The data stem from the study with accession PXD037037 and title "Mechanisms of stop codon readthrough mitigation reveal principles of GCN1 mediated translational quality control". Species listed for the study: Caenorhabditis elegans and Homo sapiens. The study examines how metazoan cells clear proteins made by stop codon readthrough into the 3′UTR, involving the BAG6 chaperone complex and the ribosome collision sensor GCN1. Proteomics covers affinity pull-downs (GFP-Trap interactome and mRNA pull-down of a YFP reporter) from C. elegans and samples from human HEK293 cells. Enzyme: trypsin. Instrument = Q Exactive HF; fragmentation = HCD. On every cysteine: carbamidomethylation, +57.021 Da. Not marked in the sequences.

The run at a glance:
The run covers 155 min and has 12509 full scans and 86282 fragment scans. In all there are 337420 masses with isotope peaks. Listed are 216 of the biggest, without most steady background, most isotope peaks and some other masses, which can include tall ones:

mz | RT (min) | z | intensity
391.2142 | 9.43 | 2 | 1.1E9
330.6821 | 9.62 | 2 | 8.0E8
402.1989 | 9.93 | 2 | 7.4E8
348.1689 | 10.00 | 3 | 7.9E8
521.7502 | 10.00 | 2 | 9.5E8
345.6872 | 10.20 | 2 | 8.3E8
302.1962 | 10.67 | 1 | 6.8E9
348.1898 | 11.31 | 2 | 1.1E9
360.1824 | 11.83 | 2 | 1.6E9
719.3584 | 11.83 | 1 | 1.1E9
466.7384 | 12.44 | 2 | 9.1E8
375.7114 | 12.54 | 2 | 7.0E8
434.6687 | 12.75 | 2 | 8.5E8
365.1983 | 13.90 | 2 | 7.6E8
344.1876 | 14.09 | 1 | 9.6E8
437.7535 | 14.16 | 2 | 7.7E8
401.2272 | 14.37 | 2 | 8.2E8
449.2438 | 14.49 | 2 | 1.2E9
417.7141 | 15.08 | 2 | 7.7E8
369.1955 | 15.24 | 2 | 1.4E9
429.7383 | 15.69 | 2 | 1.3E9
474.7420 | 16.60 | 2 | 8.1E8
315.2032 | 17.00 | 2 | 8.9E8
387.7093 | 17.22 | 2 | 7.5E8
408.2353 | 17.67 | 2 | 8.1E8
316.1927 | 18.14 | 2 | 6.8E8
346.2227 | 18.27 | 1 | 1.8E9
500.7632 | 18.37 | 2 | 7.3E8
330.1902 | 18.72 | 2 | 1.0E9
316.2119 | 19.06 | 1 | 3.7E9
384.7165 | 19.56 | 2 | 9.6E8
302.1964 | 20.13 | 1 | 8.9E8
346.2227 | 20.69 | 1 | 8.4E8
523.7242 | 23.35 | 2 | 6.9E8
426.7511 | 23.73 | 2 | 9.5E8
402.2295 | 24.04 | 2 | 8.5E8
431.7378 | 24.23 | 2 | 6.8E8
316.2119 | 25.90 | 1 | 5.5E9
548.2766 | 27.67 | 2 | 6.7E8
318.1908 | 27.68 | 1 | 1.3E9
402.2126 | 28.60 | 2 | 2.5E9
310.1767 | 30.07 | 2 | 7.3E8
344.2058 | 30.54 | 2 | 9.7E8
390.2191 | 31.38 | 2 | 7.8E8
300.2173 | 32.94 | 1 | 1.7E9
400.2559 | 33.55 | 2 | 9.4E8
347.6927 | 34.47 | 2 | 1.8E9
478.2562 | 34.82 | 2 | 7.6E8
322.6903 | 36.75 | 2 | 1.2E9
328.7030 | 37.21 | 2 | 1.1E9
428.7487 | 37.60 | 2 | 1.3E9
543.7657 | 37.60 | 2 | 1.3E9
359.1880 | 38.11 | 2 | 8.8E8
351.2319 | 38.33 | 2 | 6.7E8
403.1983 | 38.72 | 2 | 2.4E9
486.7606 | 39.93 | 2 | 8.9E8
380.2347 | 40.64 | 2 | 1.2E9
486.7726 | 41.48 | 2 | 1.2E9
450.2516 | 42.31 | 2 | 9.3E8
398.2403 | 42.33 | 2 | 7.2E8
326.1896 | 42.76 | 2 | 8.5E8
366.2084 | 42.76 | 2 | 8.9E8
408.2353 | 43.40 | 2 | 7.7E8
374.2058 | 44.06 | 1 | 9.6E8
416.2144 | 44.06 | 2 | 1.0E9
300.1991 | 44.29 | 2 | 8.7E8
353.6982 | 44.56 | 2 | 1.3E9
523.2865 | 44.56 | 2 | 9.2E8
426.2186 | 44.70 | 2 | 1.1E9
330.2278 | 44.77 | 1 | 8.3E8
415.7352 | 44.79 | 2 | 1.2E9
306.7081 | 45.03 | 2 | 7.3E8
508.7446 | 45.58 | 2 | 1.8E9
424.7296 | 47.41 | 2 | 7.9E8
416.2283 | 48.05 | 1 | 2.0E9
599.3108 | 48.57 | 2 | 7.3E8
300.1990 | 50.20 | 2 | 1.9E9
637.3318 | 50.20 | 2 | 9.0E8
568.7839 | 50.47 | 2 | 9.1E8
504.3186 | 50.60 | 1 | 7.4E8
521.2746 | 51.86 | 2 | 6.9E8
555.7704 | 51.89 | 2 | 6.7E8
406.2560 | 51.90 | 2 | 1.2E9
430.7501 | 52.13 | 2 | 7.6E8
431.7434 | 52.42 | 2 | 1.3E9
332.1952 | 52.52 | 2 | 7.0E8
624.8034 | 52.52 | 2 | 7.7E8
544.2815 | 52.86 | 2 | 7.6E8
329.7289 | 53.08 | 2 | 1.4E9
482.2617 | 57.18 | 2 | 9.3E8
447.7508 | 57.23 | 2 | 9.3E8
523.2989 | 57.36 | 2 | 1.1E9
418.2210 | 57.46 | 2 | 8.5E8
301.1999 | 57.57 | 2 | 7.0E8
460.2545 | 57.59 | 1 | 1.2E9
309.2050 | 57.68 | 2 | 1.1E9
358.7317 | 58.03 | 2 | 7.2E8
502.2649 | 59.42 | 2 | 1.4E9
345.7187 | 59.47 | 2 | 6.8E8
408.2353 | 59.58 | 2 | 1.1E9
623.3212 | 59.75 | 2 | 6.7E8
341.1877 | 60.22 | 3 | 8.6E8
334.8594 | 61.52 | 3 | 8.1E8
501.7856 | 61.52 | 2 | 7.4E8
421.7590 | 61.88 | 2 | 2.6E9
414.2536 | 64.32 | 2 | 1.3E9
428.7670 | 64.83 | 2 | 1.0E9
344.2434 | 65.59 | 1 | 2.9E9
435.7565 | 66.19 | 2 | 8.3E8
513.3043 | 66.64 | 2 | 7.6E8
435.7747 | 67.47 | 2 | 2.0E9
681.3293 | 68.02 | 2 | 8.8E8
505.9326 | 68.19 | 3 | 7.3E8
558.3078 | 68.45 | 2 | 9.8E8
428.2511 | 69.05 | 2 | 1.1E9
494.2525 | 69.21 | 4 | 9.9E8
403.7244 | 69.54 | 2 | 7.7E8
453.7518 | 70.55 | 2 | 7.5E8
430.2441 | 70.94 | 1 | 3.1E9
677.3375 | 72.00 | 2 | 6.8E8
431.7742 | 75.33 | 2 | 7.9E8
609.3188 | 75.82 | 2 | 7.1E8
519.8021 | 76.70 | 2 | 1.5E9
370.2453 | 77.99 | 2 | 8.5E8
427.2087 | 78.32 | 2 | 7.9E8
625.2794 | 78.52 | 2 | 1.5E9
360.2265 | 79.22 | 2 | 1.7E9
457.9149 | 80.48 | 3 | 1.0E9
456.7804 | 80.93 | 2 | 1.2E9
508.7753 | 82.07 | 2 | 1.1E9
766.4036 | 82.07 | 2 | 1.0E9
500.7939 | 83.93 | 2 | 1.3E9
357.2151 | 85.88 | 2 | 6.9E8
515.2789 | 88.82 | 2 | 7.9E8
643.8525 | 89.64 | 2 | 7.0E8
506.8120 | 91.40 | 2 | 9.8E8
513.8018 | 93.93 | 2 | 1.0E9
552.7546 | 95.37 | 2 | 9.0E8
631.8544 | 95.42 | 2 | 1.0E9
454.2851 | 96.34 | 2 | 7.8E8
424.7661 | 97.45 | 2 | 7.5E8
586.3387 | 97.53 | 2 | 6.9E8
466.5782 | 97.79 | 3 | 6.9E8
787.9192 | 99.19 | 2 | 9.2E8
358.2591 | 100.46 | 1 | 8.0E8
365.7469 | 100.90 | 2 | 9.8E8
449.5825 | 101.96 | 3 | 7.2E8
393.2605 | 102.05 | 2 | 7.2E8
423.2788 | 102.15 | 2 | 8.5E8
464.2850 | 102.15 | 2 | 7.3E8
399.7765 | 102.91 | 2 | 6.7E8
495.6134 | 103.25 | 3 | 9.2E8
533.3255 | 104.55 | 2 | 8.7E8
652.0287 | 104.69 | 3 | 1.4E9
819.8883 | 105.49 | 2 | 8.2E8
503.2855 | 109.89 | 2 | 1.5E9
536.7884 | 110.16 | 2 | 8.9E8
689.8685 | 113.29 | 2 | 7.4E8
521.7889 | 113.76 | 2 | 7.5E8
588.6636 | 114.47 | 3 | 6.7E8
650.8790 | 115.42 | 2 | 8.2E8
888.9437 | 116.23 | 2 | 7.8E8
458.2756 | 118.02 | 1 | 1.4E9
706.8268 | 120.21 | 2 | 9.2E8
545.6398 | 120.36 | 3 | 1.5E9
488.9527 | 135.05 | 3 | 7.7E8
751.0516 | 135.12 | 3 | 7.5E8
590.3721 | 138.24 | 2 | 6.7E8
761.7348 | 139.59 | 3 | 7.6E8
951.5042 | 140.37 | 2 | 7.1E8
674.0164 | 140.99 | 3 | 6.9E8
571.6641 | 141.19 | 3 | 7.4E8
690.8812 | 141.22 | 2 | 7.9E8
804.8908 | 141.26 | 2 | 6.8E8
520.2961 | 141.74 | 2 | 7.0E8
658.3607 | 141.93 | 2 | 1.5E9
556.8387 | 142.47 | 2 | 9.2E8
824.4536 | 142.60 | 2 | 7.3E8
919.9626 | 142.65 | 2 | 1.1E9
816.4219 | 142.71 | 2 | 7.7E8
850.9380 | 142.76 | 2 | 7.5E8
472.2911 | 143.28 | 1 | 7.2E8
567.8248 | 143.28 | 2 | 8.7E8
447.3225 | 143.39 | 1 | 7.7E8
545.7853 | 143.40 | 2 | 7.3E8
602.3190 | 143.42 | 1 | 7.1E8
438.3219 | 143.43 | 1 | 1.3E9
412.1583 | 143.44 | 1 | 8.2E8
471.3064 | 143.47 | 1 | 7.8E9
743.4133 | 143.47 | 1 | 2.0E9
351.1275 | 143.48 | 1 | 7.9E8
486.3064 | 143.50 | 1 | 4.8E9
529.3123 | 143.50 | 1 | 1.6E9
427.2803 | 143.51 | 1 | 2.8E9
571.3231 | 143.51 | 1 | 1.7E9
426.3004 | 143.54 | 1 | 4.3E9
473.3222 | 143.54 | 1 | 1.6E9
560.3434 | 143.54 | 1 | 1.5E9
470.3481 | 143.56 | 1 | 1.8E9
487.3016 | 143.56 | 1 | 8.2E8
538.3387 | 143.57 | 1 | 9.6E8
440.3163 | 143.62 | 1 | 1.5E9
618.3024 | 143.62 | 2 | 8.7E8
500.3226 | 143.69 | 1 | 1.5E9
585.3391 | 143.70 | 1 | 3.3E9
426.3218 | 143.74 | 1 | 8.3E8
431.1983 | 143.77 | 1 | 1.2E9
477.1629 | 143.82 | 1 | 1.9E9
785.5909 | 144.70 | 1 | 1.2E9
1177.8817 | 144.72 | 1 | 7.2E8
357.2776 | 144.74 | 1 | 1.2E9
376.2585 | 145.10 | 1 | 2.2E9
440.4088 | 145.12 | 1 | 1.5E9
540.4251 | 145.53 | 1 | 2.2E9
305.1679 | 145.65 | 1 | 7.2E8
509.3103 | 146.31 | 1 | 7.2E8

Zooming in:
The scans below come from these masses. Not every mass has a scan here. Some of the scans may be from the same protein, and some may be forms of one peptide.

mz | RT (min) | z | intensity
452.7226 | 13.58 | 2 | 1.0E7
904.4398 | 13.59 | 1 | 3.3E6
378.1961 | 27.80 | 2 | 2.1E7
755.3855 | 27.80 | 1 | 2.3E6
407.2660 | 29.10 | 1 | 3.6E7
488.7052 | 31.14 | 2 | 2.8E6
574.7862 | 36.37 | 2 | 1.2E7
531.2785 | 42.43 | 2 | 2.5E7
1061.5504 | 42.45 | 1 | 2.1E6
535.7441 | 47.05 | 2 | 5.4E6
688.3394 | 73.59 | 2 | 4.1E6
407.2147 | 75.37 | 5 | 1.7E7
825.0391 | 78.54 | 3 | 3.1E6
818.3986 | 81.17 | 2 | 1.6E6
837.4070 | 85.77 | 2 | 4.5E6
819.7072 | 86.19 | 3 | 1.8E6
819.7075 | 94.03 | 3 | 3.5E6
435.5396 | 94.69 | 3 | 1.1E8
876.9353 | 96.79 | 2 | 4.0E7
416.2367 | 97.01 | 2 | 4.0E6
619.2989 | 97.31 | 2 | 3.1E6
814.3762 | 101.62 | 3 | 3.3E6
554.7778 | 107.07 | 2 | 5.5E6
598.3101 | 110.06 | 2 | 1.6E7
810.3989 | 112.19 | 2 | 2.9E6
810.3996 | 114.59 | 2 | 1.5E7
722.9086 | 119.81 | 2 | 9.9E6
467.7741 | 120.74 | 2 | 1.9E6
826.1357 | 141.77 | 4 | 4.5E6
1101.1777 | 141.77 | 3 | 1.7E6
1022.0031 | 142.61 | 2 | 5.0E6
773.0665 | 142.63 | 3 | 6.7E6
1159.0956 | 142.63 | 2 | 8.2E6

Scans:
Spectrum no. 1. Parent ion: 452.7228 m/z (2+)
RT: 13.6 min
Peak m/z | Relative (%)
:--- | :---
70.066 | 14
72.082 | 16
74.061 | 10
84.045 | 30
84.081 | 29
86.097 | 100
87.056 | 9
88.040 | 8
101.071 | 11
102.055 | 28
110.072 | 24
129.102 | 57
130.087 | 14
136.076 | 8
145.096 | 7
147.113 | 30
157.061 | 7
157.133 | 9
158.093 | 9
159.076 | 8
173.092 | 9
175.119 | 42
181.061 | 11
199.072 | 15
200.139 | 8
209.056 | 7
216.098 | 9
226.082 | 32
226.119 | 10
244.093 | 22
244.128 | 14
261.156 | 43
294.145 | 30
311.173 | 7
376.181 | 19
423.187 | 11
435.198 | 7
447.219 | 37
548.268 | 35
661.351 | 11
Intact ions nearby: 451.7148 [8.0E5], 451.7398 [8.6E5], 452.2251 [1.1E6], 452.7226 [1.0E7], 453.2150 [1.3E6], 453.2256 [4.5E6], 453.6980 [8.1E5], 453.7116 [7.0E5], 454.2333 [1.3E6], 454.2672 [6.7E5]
Sequence: ENLTADNK - firm, 99%
From: ATP-dependent 6-phosphofructokinase 1 (pfk-1.1, Q9TZL8)
Assignments:
mz,ion
86.097,imm L/I
129.102,y(1)-H2O
261.156,y(2)
447.219,y(4)
548.268,y(5)
226.082,b(2)-H2O
147.113,y(1)
84.045,imm E-H2O
84.081,imm K-NH3
102.055,a(1)
244.093,b(2)
376.181,y(3)
130.087,y(1)-NH3
244.128,y(2)-NH3
661.351,y(6)
74.061,imm T
173.092,internal TA
216.098,a(2)
87.056,imm N
88.040,imm D
145.096,internal TA-CO

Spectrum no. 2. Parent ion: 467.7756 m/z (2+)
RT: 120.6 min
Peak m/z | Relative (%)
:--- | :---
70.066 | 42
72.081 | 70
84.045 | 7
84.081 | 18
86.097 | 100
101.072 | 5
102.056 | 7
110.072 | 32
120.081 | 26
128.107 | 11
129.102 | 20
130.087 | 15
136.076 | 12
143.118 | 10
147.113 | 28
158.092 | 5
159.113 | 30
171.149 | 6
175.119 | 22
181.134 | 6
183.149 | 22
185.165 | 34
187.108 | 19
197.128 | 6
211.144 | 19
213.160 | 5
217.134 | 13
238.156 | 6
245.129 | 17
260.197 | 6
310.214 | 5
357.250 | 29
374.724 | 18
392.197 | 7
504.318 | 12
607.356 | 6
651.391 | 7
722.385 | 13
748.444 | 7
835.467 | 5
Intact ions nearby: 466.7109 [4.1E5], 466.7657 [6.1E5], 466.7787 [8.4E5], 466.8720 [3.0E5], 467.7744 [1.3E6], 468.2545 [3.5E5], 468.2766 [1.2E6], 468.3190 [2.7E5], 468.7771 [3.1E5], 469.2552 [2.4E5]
Sequence: VSPFFPLK - firm, 99%
From: Phosphoenolpyruvate synthase (CELE_T21C9.6, Q22649)
Assignments:
mz,ion
86.097,imm L/I
72.081,imm V
70.066,imm P
159.113,a(2)
357.250,y(3)
147.113,y(1)
120.081,imm F
183.149,internal PL-CO
129.102,y(1)-H2O
187.108,b(2)
211.144,internal PL
84.081,imm K-NH3
374.724,y(6)++
245.129,internal PF
130.087,y(1)-NH3
217.134,internal PF-CO
504.318,y(4)
651.391,y(5)
392.197,internal PFF
748.444,y(6)
260.197,y(2)
835.467,y(7)

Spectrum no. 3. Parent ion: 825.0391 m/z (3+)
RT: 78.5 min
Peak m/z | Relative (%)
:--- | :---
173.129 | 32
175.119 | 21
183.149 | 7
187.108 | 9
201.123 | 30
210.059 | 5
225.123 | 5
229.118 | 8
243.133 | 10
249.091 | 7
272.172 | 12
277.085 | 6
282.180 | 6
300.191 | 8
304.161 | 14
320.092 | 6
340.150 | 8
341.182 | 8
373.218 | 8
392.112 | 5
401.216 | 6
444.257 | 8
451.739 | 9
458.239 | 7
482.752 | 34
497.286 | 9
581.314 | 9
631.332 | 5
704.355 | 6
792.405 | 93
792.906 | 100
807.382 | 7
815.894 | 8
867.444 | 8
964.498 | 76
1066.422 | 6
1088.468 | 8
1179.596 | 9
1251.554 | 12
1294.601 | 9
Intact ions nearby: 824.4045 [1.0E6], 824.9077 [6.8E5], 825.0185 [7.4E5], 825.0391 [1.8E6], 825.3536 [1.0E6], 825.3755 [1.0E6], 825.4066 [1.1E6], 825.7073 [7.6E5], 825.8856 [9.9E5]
Sequence: M[Oxidation]EDGM[Oxidation]VEIELDSQPGTQHATPR - firm, 99%
From: ELRR (Extracellular Leucine-Rich Repeat) ONly (lron-9, O02329)
Assignments:
mz,ion
792.405,y(7)-H2O
964.498,y(9)
482.752,y(9)++
201.123,internal VE-CO
175.119,y(1)
272.172,y(2)
243.133,internal EI
1179.596,y(11)
581.314,y(5)
1294.601,y(12)
229.118,internal VE
867.444,y(8)
373.218,y(3)
444.257,y(4)
249.091,a(2)
704.355,y(13)++
320.092,internal DGM[Oxidation]
277.085,b(2)
225.123,internal EI-H2O
392.112,b(3)

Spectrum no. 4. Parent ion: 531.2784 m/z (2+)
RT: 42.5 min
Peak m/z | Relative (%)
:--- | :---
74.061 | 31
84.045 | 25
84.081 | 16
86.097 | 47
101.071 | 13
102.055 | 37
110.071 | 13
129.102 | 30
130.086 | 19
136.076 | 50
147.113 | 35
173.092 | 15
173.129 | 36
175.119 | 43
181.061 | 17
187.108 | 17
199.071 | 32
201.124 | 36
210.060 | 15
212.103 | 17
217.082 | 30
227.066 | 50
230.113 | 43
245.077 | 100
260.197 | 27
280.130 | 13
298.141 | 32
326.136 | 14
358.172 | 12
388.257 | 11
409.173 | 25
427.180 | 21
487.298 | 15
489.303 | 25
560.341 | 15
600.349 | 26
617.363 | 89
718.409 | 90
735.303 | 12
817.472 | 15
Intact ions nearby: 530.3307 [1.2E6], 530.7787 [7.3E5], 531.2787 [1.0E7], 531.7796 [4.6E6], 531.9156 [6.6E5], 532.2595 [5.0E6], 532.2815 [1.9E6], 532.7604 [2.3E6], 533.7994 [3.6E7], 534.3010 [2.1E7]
Sequence: EDVTGATQLK - firm, 99%
From: PUA domain-containing protein (C11D2.7, Q8MXH7)
Assignments:
mz,ion
245.077,b(2)
718.409,y(7)
617.363,y(6)
227.066,b(2)-H2O
86.097,imm L/I
230.113,internal TQ
102.055,a(1)
173.129,internal VT-CO
201.124,internal VT
147.113,y(1)
74.061,imm T
217.082,a(2)
129.102,y(1)-H2O
260.197,y(2)
489.303,y(4)
84.045,imm E-H2O
427.180,b(4)-H2O
130.086,y(1)-NH3
212.103,internal TQ-H2O
84.081,imm K-NH3
173.092,internal AT
817.472,y(8)
560.341,y(5)
326.136,b(3)-H2O
101.071,imm Q
358.172,internal GATQ
388.257,y(3)

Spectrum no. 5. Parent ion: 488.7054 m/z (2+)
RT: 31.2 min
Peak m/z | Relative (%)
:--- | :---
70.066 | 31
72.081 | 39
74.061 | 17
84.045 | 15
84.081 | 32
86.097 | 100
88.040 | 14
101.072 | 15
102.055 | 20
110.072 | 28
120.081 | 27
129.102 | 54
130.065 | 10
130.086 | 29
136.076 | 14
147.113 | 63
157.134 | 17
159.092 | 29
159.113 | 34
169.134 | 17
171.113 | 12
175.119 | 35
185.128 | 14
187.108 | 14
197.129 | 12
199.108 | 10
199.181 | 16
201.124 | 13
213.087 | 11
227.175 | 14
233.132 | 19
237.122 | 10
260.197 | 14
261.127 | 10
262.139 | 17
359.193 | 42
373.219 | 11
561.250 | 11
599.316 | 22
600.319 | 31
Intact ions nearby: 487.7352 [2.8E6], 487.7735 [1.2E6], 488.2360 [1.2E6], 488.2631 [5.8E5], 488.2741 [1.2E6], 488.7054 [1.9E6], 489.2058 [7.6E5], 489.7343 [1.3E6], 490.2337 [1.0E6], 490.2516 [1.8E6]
Sequence: DNWSDPDK - firm, 98%
From: L-xylulose reductase (dhs-21, Q21929)
Assignments:
mz,ion
147.113,y(1)
129.102,y(1)-H2O
359.193,y(3)
84.081,imm K-NH3
70.066,imm P
130.086,y(1)-NH3
159.092,imm W
262.139,y(2)
88.040,a(1)
561.250,y(5)

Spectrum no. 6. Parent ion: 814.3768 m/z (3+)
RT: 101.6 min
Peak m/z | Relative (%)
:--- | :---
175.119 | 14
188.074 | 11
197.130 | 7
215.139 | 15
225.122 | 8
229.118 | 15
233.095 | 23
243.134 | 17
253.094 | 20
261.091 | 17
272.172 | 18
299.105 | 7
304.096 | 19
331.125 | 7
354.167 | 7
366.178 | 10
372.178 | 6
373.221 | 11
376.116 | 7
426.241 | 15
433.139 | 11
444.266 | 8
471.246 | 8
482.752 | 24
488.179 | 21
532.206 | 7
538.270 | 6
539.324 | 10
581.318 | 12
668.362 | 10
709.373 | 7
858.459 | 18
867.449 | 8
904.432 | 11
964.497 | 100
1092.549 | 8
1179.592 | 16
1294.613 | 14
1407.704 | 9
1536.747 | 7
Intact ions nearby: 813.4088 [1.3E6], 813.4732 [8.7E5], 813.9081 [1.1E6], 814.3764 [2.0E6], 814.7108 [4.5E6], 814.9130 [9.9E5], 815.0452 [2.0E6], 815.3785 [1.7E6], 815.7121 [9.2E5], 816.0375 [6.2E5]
Against scan 3, this peptide measures about 31.99 Da lighter. Recurring here: that scan's y(2), y(3), y(5), y(8), y(9), y(9)++, y(11) and y(12).
Sequence: MEDGMVEIELDSQPGTQHATPR - firm, 99%
From: ELRR (Extracellular Leucine-Rich Repeat) ONly (lron-9, O02329)
Assignments:
mz,ion
964.497,y(9)
482.752,y(9)++
233.095,a(2)
304.096,internal DGM
272.172,y(2)
261.091,b(2)
243.134,internal EI
1179.592,y(11)
426.241,y(4)-H2O
229.118,internal VE
215.139,internal EI-CO
1294.613,y(12)
175.119,y(1)
581.318,y(5)
433.139,b(4)
373.221,y(3)
1407.704,y(13)
225.122,internal EI-H2O
1092.549,y(10)
867.449,y(8)
471.246,internal VEIE
1536.747,y(14)
331.125,internal DSQ
709.373,y(6)
376.116,b(3)
354.167,internal EIE-H2O
538.270,y(10)-NH3++
372.178,internal EIE

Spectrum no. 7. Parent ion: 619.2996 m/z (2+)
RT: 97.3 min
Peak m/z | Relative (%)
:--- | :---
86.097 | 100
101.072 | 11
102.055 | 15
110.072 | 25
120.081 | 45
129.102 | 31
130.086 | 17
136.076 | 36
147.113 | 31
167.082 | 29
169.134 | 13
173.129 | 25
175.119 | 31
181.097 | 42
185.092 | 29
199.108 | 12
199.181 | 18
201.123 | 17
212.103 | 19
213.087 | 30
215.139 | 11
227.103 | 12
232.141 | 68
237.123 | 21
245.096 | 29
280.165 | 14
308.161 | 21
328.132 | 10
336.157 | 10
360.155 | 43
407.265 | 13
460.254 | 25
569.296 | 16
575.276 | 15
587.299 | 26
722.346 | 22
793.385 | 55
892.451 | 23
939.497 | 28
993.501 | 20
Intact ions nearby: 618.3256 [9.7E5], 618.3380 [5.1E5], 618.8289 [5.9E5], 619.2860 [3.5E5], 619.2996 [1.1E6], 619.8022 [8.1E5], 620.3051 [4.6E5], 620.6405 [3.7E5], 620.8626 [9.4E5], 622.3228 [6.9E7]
Sequence: M[Oxidation]PTVAFDLDGR - firm, 99%
From: Mitochondrial cytochrome c oxidase subunit VIa (CELE_F22B5.4, Q19708)
Assignments:
mz,ion
86.097,imm L/I
232.141,y(2)
793.385,y(7)
120.081,imm F
181.097,b(2)-CH4SO
175.119,y(1)
245.096,b(2)
587.299,precursor-CH4SO++
173.129,internal TV-CO
460.254,y(4)
892.451,y(8)
722.346,y(6)
993.501,y(9)
201.123,internal TV
575.276,y(5)
199.108,internal PT
328.132,b(3)-H2O

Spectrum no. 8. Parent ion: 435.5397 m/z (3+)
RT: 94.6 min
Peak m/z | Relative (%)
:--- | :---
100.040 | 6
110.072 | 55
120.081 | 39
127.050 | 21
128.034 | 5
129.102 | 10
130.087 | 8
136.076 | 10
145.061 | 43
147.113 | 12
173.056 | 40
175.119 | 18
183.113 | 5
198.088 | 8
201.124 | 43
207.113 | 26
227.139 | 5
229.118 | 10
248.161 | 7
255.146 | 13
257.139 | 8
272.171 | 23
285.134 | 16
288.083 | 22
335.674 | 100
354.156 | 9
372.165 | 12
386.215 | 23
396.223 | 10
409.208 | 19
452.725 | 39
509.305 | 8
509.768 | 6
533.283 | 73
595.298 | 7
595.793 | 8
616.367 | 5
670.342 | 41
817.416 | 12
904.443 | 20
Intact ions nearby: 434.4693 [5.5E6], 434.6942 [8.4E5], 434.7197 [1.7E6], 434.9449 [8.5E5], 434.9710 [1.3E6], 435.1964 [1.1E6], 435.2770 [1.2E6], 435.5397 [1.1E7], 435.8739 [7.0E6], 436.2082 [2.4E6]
Sequence: no confident match

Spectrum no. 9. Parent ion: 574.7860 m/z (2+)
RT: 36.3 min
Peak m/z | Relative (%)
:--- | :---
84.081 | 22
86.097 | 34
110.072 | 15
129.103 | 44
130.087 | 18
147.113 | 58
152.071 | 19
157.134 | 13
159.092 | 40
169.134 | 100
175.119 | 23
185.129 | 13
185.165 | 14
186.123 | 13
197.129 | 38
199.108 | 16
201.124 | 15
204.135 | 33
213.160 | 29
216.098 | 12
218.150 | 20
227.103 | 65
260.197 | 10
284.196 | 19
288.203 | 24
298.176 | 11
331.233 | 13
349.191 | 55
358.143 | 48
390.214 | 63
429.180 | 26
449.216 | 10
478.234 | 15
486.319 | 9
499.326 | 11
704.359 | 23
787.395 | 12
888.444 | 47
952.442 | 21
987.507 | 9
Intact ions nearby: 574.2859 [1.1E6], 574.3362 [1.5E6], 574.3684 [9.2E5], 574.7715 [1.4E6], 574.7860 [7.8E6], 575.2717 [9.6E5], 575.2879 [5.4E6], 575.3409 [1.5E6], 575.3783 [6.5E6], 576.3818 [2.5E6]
Sequence: PVTM[Oxidation]SEAEIR - firm, 99%
From: Serine/threonine-protein phosphatase PP1-alpha (gsp-1, Q27497)
Assignments:
mz,ion
169.134,a(2)
888.444,y(8)-CH4SO
197.129,b(2)
86.097,imm L/I
288.203,y(2)
704.359,y(6)
175.119,y(1)
952.442,y(8)
787.395,y(7)-CH4SO
298.176,b(3)
987.507,y(9)-CH4SO

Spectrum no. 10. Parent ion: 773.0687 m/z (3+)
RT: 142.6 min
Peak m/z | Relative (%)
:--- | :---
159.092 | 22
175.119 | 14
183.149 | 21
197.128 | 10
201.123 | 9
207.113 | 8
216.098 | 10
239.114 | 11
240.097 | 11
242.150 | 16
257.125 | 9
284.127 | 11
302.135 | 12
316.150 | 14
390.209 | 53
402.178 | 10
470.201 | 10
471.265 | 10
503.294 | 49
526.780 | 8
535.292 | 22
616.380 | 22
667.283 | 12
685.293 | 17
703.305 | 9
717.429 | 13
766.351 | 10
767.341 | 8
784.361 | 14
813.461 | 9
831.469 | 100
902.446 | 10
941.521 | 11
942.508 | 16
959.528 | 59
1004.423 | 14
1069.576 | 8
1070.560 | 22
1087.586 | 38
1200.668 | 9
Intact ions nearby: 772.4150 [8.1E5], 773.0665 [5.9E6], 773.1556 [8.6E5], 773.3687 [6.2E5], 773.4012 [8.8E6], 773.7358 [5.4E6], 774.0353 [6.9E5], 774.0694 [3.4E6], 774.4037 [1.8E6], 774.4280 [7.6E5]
Sequence: EATWNTVSDIIQQGGTIIGSAR - firm, 99%
From: ATP-dependent 6-phosphofructokinase 1 (pfk-1.1, Q9TZL8)
Assignments:
mz,ion
831.469,y(9)
959.528,y(10)
390.209,y(4)
503.294,y(5)
1087.586,y(11)
1070.560,y(11)-NH3
535.292,y(11)-H2O++
616.380,y(6)
159.092,imm W
685.293,b(6)-H2O
242.150,internal IQ
942.508,y(10)-NH3
175.119,y(1)
784.361,b(7)-H2O
316.150,internal SDI
717.429,y(7)
302.135,b(3)
284.127,b(3)-H2O
941.521,y(10)-H2O
471.265,y(10)-H2O++
216.098,internal NT
470.201,b(4)-H2O
402.178,internal TWN
813.461,y(9)-H2O
201.123,internal TV
1200.668,y(12)
703.305,b(6)
257.125,internal QQ
1069.576,y(11)-H2O

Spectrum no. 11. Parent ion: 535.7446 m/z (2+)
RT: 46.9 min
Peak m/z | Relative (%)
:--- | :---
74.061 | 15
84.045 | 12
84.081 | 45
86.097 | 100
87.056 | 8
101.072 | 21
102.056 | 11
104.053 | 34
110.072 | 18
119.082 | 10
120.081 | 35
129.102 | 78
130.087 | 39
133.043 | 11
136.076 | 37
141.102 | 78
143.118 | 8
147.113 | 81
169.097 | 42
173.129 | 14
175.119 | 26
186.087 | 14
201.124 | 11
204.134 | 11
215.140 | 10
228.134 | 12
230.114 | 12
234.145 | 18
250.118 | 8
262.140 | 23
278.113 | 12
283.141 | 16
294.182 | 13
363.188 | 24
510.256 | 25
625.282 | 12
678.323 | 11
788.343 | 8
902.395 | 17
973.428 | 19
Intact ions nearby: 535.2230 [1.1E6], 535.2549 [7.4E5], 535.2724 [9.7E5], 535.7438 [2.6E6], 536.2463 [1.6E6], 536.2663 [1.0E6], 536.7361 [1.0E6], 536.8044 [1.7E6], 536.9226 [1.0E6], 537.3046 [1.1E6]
Sequence: PANYDFTDK - firm, 99%
From: L-xylulose reductase (dhs-21, Q21929)
Assignments:
mz,ion
147.113,y(1)
141.102,a(2)
129.102,y(1)-H2O
84.081,imm K-NH3
169.097,b(2)
130.087,y(1)-NH3
136.076,imm Y
120.081,imm F
510.256,y(4)
363.188,y(3)
262.140,y(2)
973.428,y(8)
902.395,y(7)
283.141,b(3)
74.061,imm T
186.087,internal AN
278.113,internal NY
625.282,y(5)
788.343,y(6)
250.118,internal NY-CO
87.056,imm N

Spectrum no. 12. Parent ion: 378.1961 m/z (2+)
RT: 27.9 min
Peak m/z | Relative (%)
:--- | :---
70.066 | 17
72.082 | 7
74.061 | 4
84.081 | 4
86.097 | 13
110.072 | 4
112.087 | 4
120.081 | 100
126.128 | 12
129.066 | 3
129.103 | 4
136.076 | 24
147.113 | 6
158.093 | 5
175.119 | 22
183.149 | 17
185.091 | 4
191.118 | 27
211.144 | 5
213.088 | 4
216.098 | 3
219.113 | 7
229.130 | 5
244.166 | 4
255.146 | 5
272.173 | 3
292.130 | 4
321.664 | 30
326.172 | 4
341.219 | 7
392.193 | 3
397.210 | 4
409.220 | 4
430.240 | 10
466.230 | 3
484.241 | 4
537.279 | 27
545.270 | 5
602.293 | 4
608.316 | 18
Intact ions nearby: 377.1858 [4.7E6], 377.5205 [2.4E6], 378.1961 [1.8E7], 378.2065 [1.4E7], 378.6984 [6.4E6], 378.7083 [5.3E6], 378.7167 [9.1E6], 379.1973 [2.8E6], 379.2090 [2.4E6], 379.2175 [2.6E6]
Sequence: FAGAYAR - good, 95%
From: Probable citrate synthase, mitochondrial (cts-1, P34575)
Assignments:
mz,ion
120.081,imm F
537.279,y(5)
191.118,a(2)
136.076,imm Y
175.119,y(1)
608.316,y(6)
219.113,b(2)
229.130,y(2)-NH3
158.093,y(1)-NH3
409.220,y(3)
112.087,imm R-NH3
292.130,internal GAY
392.193,y(3)-NH3
129.066,internal AG

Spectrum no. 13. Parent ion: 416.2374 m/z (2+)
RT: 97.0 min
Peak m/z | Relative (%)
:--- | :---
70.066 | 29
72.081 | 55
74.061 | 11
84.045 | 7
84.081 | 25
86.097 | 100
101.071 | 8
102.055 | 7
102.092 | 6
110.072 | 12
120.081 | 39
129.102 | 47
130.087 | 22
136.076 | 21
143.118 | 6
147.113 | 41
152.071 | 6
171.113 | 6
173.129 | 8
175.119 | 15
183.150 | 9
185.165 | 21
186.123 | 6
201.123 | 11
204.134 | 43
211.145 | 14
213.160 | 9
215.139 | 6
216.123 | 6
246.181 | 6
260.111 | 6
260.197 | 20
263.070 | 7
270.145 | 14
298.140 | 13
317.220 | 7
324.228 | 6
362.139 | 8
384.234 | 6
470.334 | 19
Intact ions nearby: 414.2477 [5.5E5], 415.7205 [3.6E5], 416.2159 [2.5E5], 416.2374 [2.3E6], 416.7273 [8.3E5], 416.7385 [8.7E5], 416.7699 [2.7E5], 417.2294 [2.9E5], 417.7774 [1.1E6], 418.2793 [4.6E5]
Sequence: M[Oxidation]DVPILK - good, 95%
From: Antibacterial factor-related peptide 2 (abf-2, G5EC68)
Assignments:
mz,ion
86.097,imm L/I
72.081,imm V
129.102,y(1)-H2O
147.113,y(1)
70.066,imm P
84.081,imm K-NH3
130.087,y(1)-NH3
260.197,y(2)
470.334,y(4)
211.145,internal PI
298.140,b(3)-CH4SO
183.150,internal PI-CO
362.139,b(3)
263.070,b(2)
384.234,precursor-CH4SO++
324.228,internal PIL

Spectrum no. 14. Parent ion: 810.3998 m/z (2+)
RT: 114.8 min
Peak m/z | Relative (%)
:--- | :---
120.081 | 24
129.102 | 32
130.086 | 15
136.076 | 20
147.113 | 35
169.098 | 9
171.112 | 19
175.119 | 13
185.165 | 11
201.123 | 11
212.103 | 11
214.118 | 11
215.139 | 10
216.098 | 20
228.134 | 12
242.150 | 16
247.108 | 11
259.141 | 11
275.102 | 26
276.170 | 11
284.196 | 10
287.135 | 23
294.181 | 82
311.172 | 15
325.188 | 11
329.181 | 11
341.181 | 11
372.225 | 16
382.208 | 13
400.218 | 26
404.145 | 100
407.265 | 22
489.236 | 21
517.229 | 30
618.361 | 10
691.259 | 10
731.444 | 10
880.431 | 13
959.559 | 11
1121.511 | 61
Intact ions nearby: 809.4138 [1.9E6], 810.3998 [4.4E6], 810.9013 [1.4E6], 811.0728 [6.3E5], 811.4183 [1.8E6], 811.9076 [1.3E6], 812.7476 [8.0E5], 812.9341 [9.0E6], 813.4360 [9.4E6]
Sequence: ASGALVPESFDDLGNK - good, 90%
From: Probable ATP-citrate synthase (acly-1, P53585)
Assignments:
mz,ion
1121.511,y(10)
147.113,y(1)
129.102,y(1)-H2O
400.218,b(5)
120.081,imm F
287.135,b(4)
216.098,b(3)
372.225,a(5)
242.150,internal GAL
130.086,y(1)-NH3
382.208,b(5)-H2O
259.141,a(4)
329.181,internal SGAL
284.196,internal ALV
691.259,internal PESFDD

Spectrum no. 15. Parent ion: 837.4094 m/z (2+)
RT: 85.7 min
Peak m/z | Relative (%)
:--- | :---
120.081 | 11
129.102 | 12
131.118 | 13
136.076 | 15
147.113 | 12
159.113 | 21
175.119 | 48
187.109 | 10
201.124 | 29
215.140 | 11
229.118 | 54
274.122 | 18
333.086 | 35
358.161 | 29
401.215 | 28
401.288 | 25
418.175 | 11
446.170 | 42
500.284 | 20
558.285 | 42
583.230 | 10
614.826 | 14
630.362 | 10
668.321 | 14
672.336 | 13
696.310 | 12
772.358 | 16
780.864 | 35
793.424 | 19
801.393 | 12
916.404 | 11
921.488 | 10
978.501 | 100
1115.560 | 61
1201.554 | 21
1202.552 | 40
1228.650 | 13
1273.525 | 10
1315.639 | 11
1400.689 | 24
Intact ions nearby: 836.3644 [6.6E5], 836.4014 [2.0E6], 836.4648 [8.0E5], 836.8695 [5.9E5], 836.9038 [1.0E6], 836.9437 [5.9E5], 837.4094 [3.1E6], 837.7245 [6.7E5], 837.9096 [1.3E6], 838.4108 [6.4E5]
Sequence: ICGDIHGQYNDLLR - firm, 99%
From: Serine/threonine-protein phosphatase PP1-alpha (gsp-1, Q27497)
Assignments:
mz,ion
978.501,y(8)
1115.560,y(9)
229.118,internal DI
175.119,y(1)
446.170,b(4)
558.285,y(9)++
333.086,internal CGD
780.864,y(13)++
201.124,internal DI-CO
401.288,y(3)
1400.689,y(12)
793.424,y(6)
274.122,b(2)
772.358,y(13)-NH3++
136.076,imm Y
668.321,a(6)
614.826,y(10)++
1228.650,y(10)
672.336,y(11)++
696.310,b(6)
418.175,a(4)
921.488,y(7)
1273.525,b(11)
630.362,y(5)

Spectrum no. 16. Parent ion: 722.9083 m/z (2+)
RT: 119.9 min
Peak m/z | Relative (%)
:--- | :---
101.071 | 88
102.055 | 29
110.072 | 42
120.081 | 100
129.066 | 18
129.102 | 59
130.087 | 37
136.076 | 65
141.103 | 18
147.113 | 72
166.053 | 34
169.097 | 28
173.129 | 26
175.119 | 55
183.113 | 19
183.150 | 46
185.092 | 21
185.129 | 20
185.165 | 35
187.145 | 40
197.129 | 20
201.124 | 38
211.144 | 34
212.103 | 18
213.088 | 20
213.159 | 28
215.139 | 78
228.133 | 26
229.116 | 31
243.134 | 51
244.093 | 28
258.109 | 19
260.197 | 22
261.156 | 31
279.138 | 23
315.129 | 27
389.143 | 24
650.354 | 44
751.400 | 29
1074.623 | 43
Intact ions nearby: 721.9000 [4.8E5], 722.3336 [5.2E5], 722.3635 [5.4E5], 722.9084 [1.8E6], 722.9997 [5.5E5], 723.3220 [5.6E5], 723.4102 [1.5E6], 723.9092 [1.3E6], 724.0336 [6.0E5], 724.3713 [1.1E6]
Sequence: LEQPLLTP[Oxidation]NYLK - fair, 70% / none of these - speculative, 30%
From: GRAM domain-containing protein (C18B2.4, Q18075), if the peptide is right
Assignments:
mz,ion
101.071,imm Q
215.139,a(2)
147.113,y(1)
136.076,imm Y
129.102,y(1)-H2O
243.134,b(2)
650.354,y(5)
1074.623,y(9)
130.087,y(1)-NH3
102.055,imm E
751.400,y(6)
260.197,y(2)

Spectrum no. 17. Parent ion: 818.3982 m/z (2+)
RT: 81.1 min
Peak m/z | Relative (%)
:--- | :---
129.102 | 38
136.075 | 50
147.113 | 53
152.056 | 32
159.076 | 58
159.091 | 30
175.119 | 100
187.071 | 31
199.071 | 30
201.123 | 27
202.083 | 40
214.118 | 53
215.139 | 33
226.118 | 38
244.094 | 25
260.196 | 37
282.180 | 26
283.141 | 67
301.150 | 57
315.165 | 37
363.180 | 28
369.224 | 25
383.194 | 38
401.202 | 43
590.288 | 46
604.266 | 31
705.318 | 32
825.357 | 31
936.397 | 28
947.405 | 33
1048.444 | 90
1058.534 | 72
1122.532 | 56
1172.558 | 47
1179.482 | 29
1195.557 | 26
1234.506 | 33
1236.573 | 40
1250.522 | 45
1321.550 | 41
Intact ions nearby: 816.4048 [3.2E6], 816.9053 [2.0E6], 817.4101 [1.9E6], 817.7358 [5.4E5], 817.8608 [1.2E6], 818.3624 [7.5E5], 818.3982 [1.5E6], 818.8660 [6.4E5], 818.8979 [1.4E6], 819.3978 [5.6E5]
Sequence: VNSVNPTVVM[Oxidation]TDMGR - firm, 98%
From: L-xylulose reductase (dhs-21, Q21929)
Assignments:
mz,ion
175.119,y(1)
1058.534,y(10)-CH4SO
283.141,b(3)-H2O
301.150,b(3)
1122.532,y(10)
214.118,b(2)
1236.573,y(11)
383.194,b(4)-NH3
825.357,y(7)
363.180,y(3)

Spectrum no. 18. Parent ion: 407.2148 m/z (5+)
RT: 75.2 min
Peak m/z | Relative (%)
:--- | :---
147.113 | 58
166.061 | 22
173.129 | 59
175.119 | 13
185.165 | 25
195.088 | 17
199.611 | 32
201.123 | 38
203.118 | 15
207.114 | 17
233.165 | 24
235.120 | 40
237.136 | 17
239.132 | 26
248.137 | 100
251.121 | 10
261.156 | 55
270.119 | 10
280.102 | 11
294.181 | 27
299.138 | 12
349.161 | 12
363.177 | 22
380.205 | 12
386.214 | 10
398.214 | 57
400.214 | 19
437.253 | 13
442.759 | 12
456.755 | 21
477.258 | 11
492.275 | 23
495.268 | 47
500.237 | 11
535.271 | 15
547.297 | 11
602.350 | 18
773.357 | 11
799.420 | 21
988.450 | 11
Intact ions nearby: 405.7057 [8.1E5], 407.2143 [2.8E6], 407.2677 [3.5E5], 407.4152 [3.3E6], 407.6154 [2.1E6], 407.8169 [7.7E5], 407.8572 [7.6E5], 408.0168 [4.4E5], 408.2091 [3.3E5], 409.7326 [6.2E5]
Sequence: LSLVHPQHIAYYDPHGGK - good, 90%
From: Glutamine synthetase (gln-3, Q9U307)
Assignments:
mz,ion
248.137,y(5)++
173.129,a(2)
147.113,y(1)
398.214,y(4)
261.156,y(3)
495.268,y(5)
235.120,internal HP
201.123,b(2)
199.611,y(4)++
363.177,internal HPQ
456.755,b(8)++
195.088,internal HG
237.136,internal VH
437.253,internal SLVH
380.205,y(4)-H2O
349.161,internal PHGG
500.237,internal HPQH
773.357,y(7)
547.297,internal PQHIA

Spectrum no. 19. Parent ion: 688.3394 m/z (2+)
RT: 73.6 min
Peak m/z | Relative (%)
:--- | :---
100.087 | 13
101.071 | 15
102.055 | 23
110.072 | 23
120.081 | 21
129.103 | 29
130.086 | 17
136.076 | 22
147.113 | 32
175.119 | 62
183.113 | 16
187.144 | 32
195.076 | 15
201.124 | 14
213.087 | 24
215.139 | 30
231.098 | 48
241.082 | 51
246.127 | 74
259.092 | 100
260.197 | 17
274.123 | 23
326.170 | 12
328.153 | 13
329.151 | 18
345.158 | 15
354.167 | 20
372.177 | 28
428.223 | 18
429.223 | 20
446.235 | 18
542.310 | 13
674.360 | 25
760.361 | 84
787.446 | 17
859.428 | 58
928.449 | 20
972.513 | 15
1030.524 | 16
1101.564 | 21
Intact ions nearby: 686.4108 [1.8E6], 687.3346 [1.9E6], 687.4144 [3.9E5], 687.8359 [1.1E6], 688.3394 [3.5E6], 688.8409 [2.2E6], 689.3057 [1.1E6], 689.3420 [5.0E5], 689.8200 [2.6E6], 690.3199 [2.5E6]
Sequence: CLANELGSQNIR picked at isotope +1 - tentative, 55% / none of these - tentative, 45%
From: L-xylulose reductase (dhs-21, Q21929), if the peptide is right
Assignments:
mz,ion
246.127,a(2)
175.119,y(1)
674.360,y(6)
102.055,imm E
274.123,b(2)
1101.564,y(10)
787.446,y(7)
1030.524,y(9)
345.158,b(3)
101.071,imm Q

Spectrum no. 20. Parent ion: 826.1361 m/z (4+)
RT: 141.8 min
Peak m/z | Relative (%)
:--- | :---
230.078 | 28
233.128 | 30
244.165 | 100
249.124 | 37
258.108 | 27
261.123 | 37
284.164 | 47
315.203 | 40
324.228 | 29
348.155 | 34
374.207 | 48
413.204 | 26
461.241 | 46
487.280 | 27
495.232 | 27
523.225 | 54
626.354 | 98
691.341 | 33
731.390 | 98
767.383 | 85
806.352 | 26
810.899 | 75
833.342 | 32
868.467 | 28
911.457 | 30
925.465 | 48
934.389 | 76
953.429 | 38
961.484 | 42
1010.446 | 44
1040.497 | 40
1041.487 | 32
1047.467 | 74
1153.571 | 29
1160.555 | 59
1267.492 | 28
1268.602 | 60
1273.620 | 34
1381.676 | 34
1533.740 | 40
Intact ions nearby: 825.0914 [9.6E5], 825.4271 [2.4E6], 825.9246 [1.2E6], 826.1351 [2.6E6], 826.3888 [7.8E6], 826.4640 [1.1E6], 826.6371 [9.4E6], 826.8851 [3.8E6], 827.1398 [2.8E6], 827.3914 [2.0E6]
Sequence: AADQHPWFGM[Oxidation]EQEYTLLDIDGHPFGWPK - good, 90%
From: Glutamine synthetase (gln-3, Q9U307)
Assignments:
mz,ion
244.165,y(2)
731.390,y(6)
1268.602,y(11)
523.225,b(5)
925.465,y(8)
461.241,y(12)+++
1010.446,b(9)
1040.497,y(9)
953.429,b(8)
1381.676,y(12)
691.341,y(12)++
1153.571,y(10)
258.108,b(3)
495.232,a(5)
806.352,b(7)

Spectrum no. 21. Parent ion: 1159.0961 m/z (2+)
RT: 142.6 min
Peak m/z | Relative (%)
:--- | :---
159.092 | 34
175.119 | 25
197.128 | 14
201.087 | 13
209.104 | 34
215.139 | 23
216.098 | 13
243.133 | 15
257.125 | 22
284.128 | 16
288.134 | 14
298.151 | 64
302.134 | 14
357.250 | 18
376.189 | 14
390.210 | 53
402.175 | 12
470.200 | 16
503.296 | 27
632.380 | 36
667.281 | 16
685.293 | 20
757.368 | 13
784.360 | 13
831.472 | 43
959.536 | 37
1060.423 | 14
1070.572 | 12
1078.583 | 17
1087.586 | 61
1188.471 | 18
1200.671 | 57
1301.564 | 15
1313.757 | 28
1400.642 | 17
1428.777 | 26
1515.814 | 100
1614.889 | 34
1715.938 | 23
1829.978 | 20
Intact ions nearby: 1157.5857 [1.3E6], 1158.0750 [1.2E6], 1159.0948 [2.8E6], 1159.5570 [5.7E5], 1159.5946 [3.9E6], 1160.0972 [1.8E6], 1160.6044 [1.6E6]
Same neutral mass as scan 10, at another charge and at about the same time. The peaks in common include scan 10's b(3), y(1), y(4), y(5), y(9), y(10), y(11) and y(12).
Sequence: EATWNTVSDIIQQGGTIIGSAR - firm, 99%
From: ATP-dependent 6-phosphofructokinase 1 (pfk-1.1, Q9TZL8)
Assignments:
mz,ion
1515.814,y(15)
1087.586,y(11)
1200.671,y(12)
390.210,y(4)
831.472,y(9)
959.536,y(10)
159.092,imm W
1614.889,y(16)
1313.757,y(13)
503.296,y(5)
1428.777,y(14)
175.119,y(1)
1715.938,y(17)
215.139,internal TI
257.125,internal QQ
1829.978,y(18)
685.293,b(6)-H2O
470.200,b(4)-H2O
284.128,b(3)-H2O
197.128,internal TI-H2O
302.134,b(3)
288.134,internal TW
784.360,b(7)-H2O
201.087,b(2)
216.098,internal NT
402.175,internal TWN
1070.572,y(11)-NH3

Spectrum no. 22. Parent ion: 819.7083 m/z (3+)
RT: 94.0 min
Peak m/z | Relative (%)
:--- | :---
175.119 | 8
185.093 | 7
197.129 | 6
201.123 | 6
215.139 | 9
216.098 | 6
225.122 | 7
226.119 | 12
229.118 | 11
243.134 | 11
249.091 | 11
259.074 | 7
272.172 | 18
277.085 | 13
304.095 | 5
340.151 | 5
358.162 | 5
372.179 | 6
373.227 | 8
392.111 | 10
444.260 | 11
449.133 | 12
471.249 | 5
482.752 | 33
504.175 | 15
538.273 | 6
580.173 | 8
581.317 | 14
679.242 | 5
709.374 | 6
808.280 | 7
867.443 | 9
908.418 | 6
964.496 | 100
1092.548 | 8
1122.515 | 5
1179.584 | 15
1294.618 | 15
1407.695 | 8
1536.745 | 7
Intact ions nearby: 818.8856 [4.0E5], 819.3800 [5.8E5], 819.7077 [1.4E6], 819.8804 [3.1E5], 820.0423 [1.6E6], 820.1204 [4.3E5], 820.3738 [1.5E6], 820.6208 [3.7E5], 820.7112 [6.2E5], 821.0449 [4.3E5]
Against scan 3, this peptide measures about 15.99 Da lighter. The peaks in common include scan 3's y(2), y(4), y(5), y(8), y(9), y(9)++, y(11) and y(12).
Sequence: M[Oxidation]EDGMVEIELDSQPGTQHATPR - firm, 99%
From: ELRR (Extracellular Leucine-Rich Repeat) ONly (lron-9, O02329)
Assignments:
mz,ion
964.496,y(9)
482.752,y(9)++
272.172,y(2)
1179.584,y(11)
1294.618,y(12)
581.317,y(5)
277.085,b(2)
226.119,internal QP
449.133,b(4)
249.091,a(2)
243.134,internal EI
229.118,internal VE
444.260,y(4)
392.111,b(3)
867.443,y(8)
215.139,internal EI-CO
1407.695,y(13)
580.173,b(5)
1092.548,y(10)
175.119,y(1)
1536.745,y(14)
259.074,b(2)-H2O
808.280,b(7)
225.122,internal EI-H2O
709.374,y(6)
372.179,internal EIE
216.098,internal SQ
201.123,internal VE-CO
358.162,internal ELD
340.151,internal ELD-H2O
679.242,b(6)
304.095,internal DGM

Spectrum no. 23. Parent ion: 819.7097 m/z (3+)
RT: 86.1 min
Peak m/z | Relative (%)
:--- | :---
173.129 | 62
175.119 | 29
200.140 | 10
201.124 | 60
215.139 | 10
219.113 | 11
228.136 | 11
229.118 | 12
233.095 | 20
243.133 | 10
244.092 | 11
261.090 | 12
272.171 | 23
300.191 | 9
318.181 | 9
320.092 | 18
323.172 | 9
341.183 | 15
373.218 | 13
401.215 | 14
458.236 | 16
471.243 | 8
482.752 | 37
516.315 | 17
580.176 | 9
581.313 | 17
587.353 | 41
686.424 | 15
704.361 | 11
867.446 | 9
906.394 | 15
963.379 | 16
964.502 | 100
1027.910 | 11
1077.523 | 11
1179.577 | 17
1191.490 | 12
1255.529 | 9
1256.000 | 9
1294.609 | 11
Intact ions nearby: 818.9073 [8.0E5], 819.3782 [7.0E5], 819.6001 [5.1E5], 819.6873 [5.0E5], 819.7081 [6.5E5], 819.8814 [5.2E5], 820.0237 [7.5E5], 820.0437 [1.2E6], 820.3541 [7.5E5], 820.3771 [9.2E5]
The same precursor as scan 22, but 8 min earlier. A modification may sit on another residue here, which would move the fragments between the two sites. Shared peaks include that scan's y(1), y(2), y(5), y(8), y(9), y(9)++, y(11) and y(12).
Sequence: MEDGM[Oxidation]VEIELDSQPGTQHATPR - good, 95%
From: ELRR (Extracellular Leucine-Rich Repeat) ONly (lron-9, O02329)
Assignments:
mz,ion
964.502,y(9)
201.124,internal VE-CO
482.752,y(9)++
175.119,y(1)
272.171,y(2)
233.095,a(2)
320.092,internal DGM[Oxidation]
581.313,y(5)
1179.577,y(11)
373.218,y(3)
261.090,b(2)
229.118,internal VE
1294.609,y(12)
704.361,y(13)++
243.133,internal EI
215.139,internal EI-CO
580.176,b(5)
867.446,y(8)
471.243,internal VEIE

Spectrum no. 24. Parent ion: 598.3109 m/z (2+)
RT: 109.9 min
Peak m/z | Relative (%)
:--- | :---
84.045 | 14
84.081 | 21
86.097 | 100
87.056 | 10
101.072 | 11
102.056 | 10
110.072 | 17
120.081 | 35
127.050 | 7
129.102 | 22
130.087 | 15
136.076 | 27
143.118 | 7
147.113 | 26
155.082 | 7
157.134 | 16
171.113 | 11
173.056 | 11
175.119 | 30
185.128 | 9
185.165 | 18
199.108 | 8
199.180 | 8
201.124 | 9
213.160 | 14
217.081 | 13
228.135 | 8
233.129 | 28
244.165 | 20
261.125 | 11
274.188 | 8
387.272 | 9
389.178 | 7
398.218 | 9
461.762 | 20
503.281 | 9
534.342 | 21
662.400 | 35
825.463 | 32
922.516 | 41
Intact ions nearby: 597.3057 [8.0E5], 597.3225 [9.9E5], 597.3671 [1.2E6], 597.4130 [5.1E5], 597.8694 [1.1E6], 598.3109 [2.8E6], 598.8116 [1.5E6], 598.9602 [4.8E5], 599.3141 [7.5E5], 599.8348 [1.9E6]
Sequence: GDTPYQFLVR - firm, 99%
From: Mitochondrial cytochrome c oxidase subunit VIa (CELE_F22B5.4, Q19708)
Assignments:
mz,ion
86.097,imm L/I
922.516,y(7)
120.081,imm F
662.400,y(5)
825.463,y(6)
175.119,y(1)
233.129,internal PY-CO
136.076,imm Y
534.342,y(4)
461.762,y(7)++
185.165,internal LV-CO
84.045,imm Q-NH3
213.160,internal LV
217.081,internal DT
101.072,imm Q
173.056,b(2)
261.125,internal PY
171.113,internal TP-CO
387.272,y(3)
503.281,y(8)-H2O++
199.108,internal TP
274.188,y(2)

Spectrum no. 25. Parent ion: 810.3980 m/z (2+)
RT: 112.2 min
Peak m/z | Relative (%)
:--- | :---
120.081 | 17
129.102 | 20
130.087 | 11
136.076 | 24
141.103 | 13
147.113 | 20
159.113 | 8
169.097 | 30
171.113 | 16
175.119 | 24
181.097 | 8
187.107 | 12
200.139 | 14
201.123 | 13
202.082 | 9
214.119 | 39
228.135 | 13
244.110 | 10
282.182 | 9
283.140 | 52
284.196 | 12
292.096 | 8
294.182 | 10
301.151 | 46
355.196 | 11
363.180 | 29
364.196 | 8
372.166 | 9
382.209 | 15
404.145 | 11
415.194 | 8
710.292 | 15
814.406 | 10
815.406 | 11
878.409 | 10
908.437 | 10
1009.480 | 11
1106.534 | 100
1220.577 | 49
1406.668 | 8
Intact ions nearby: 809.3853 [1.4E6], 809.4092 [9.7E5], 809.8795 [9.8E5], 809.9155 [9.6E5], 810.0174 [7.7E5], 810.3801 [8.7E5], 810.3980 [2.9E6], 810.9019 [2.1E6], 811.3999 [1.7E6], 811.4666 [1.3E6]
Against scan 17, this peptide measures about 16.00 Da lighter. Recurring here: scan 17's b(2), b(3), y(1) and y(3). Shifted by that mass: scan 17's y(10) to 1106.534, y(11) to 1220.577.
Sequence: VNSVNPTVVMTDMGR - firm, 99%
From: L-xylulose reductase (dhs-21, Q21929)
Assignments:
mz,ion
1106.534,y(10)
283.140,b(3)-H2O
1220.577,y(11)
301.151,b(3)
214.119,b(2)
169.097,internal SV-H2O
363.180,y(3)
175.119,y(1)
382.209,b(4)-H2O
710.292,y(6)
201.123,internal TV
187.107,internal SV
1009.480,y(9)
908.437,y(8)
202.082,internal NS
1406.668,y(13)
159.113,internal SV-CO
415.194,internal NSVN

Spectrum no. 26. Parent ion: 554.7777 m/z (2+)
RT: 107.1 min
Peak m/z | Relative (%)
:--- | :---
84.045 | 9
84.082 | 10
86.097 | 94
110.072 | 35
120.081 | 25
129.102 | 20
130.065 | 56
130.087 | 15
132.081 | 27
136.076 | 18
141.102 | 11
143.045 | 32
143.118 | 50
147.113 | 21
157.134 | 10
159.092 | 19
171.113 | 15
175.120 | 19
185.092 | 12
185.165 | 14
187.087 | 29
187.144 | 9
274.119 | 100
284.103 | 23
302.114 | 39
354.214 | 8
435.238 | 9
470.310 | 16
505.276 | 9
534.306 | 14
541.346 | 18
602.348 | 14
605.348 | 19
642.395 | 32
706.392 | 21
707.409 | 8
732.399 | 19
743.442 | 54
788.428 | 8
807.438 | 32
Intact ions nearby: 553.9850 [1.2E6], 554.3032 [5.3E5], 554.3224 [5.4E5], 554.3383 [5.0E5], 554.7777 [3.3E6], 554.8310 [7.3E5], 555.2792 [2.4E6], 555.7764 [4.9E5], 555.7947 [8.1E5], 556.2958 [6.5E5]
Sequence: DWTTAVM[Oxidation]LR - firm, 99%
From: ATP-dependent 6-phosphofructokinase 1 (pfk-1.1, Q9TZL8)
Assignments:
mz,ion
274.119,a(2)
86.097,imm L/I
743.442,y(7)-CH4SO
302.114,b(2)
642.395,y(6)-CH4SO
807.438,y(7)
284.103,b(2)-H2O
706.392,y(6)
175.120,y(1)
605.348,y(5)
159.092,imm W
541.346,y(5)-CH4SO
470.310,y(4)-CH4SO
534.306,y(4)
435.238,y(3)

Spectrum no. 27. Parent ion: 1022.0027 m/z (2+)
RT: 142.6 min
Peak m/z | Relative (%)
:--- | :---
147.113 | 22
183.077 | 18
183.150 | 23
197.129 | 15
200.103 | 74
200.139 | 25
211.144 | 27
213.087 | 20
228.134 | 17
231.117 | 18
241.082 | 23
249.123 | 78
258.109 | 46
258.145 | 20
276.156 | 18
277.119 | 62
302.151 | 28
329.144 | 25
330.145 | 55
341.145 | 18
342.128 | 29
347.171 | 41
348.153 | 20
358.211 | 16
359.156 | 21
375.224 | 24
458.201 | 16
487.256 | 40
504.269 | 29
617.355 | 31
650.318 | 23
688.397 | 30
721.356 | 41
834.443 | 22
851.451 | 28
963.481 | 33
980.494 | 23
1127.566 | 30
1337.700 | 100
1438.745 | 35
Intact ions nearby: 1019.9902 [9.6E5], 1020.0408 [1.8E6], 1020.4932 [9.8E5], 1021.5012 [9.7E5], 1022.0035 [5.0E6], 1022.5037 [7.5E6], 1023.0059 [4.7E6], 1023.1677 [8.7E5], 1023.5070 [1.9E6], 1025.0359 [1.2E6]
Sequence: EFAQETPLFEYALEVEK - firm, 99%
From: Probable ATP-citrate synthase (acly-1, P53585)
Assignments:
mz,ion
1337.700,y(11)
249.123,a(2)
200.103,internal AQ
277.119,b(2)
330.145,b(3)-H2O
258.109,internal QE
721.356,internal PLFEYA
347.171,internal FAQ
487.256,internal PLFE
1438.745,y(12)
617.355,y(5)
1127.566,y(9)
504.269,y(4)
851.451,y(7)
211.144,internal PL
329.144,internal AQE
375.224,y(3)
183.150,internal PL-CO
650.318,internal PLFEY
980.494,y(8)
147.113,y(1)
359.156,internal QET
258.145,y(2)-H2O
348.153,b(3)
276.156,y(2)
341.145,internal QET-H2O
358.211,internal PLF
458.201,b(4)-H2O

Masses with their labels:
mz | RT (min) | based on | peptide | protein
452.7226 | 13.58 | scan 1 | ENLTADNK | pfk-1.1
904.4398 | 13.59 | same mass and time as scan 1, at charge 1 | ENLTADNK | pfk-1.1
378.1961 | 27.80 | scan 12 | FAGAYAR | cts-1
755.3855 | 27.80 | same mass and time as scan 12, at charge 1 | FAGAYAR | cts-1
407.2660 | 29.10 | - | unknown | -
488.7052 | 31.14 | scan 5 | DNWSDPDK | dhs-21
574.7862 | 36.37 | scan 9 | PVTM[Oxidation]SEAEIR | gsp-1
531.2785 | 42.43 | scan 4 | EDVTGATQLK | C11D2.7
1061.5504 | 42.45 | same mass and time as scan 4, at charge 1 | EDVTGATQLK | C11D2.7
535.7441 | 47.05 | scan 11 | PANYDFTDK | dhs-21
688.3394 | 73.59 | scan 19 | CLANELGSQNIR picked at isotope +1 (uncertain) | dhs-21, if the peptide is right
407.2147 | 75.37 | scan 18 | LSLVHPQHIAYYDPHGGK | gln-3
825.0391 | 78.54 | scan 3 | M[Oxidation]EDGM[Oxidation]VEIELDSQPGTQHATPR | lron-9
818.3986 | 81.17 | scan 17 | VNSVNPTVVM[Oxidation]TDMGR | dhs-21
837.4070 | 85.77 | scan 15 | ICGDIHGQYNDLLR | gsp-1
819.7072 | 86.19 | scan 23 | MEDGM[Oxidation]VEIELDSQPGTQHATPR | lron-9
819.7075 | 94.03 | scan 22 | M[Oxidation]EDGMVEIELDSQPGTQHATPR | lron-9
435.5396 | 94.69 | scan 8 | unknown | -
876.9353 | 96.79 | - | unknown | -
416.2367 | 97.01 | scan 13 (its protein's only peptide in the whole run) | M[Oxidation]DVPILK | abf-2 (rests on one peptide)
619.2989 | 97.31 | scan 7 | M[Oxidation]PTVAFDLDGR | Mitochondrial cytochrome c oxidase subunit VIa (Q19708)
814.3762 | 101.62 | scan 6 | MEDGMVEIELDSQPGTQHATPR | lron-9
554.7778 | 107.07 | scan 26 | DWTTAVM[Oxidation]LR | pfk-1.1
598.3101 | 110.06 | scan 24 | GDTPYQFLVR | Mitochondrial cytochrome c oxidase subunit VIa (Q19708)
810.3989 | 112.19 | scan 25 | VNSVNPTVVMTDMGR | dhs-21
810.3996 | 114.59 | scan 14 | ASGALVPESFDDLGNK | acly-1
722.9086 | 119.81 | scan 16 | LEQPLLTP[Oxidation]NYLK (uncertain) | C18B2.4, if the peptide is right
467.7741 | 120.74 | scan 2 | VSPFFPLK | Phosphoenolpyruvate synthase (Q22649)
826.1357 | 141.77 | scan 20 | AADQHPWFGM[Oxidation]EQEYTLLDIDGHPFGWPK | gln-3
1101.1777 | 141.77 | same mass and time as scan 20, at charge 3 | AADQHPWFGM[Oxidation]EQEYTLLDIDGHPFGWPK | gln-3
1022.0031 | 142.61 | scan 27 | EFAQETPLFEYALEVEK | acly-1
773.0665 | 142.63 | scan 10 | EATWNTVSDIIQQGGTIIGSAR | pfk-1.1
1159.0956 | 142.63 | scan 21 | EATWNTVSDIIQQGGTIIGSAR | pfk-1.1

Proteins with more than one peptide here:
- Scans 1, 10, 21 and 26: 3 peptides of ATP-dependent 6-phosphofructokinase 1 (pfk-1.1, Q9TZL8). These scans cover residues 97-118, 396-404 and 728-735 of its 814 residues.
- Scans 5, 11, 17 and 25: 3 peptides of L-xylulose reductase (dhs-21, Q21929). These scans cover residues 2-10 and 181-203 of its 251 residues. Scan 19 may belong here too.
- Scans 7 and 24: 2 peptides of Mitochondrial cytochrome c oxidase subunit VIa (CELE_F22B5.4, Q19708). These scans cover residues 62-71 and 129-139 of its 164 residues.
- Scans 9 and 15: 2 peptides of Serine/threonine-protein phosphatase PP1-alpha (gsp-1, Q27497). These scans cover residues 27-36 and 61-74 of its 329 residues.
- Scans 14 and 27: 2 peptides of Probable ATP-citrate synthase (acly-1, P53585). These scans cover residues 781-796 and 999-1015 of its 1106 residues.
- Scans 18 and 20: 2 peptides of Glutamine synthetase (gln-3, Q9U307). These scans cover residues 129-156 and 282-299 of its 388 residues.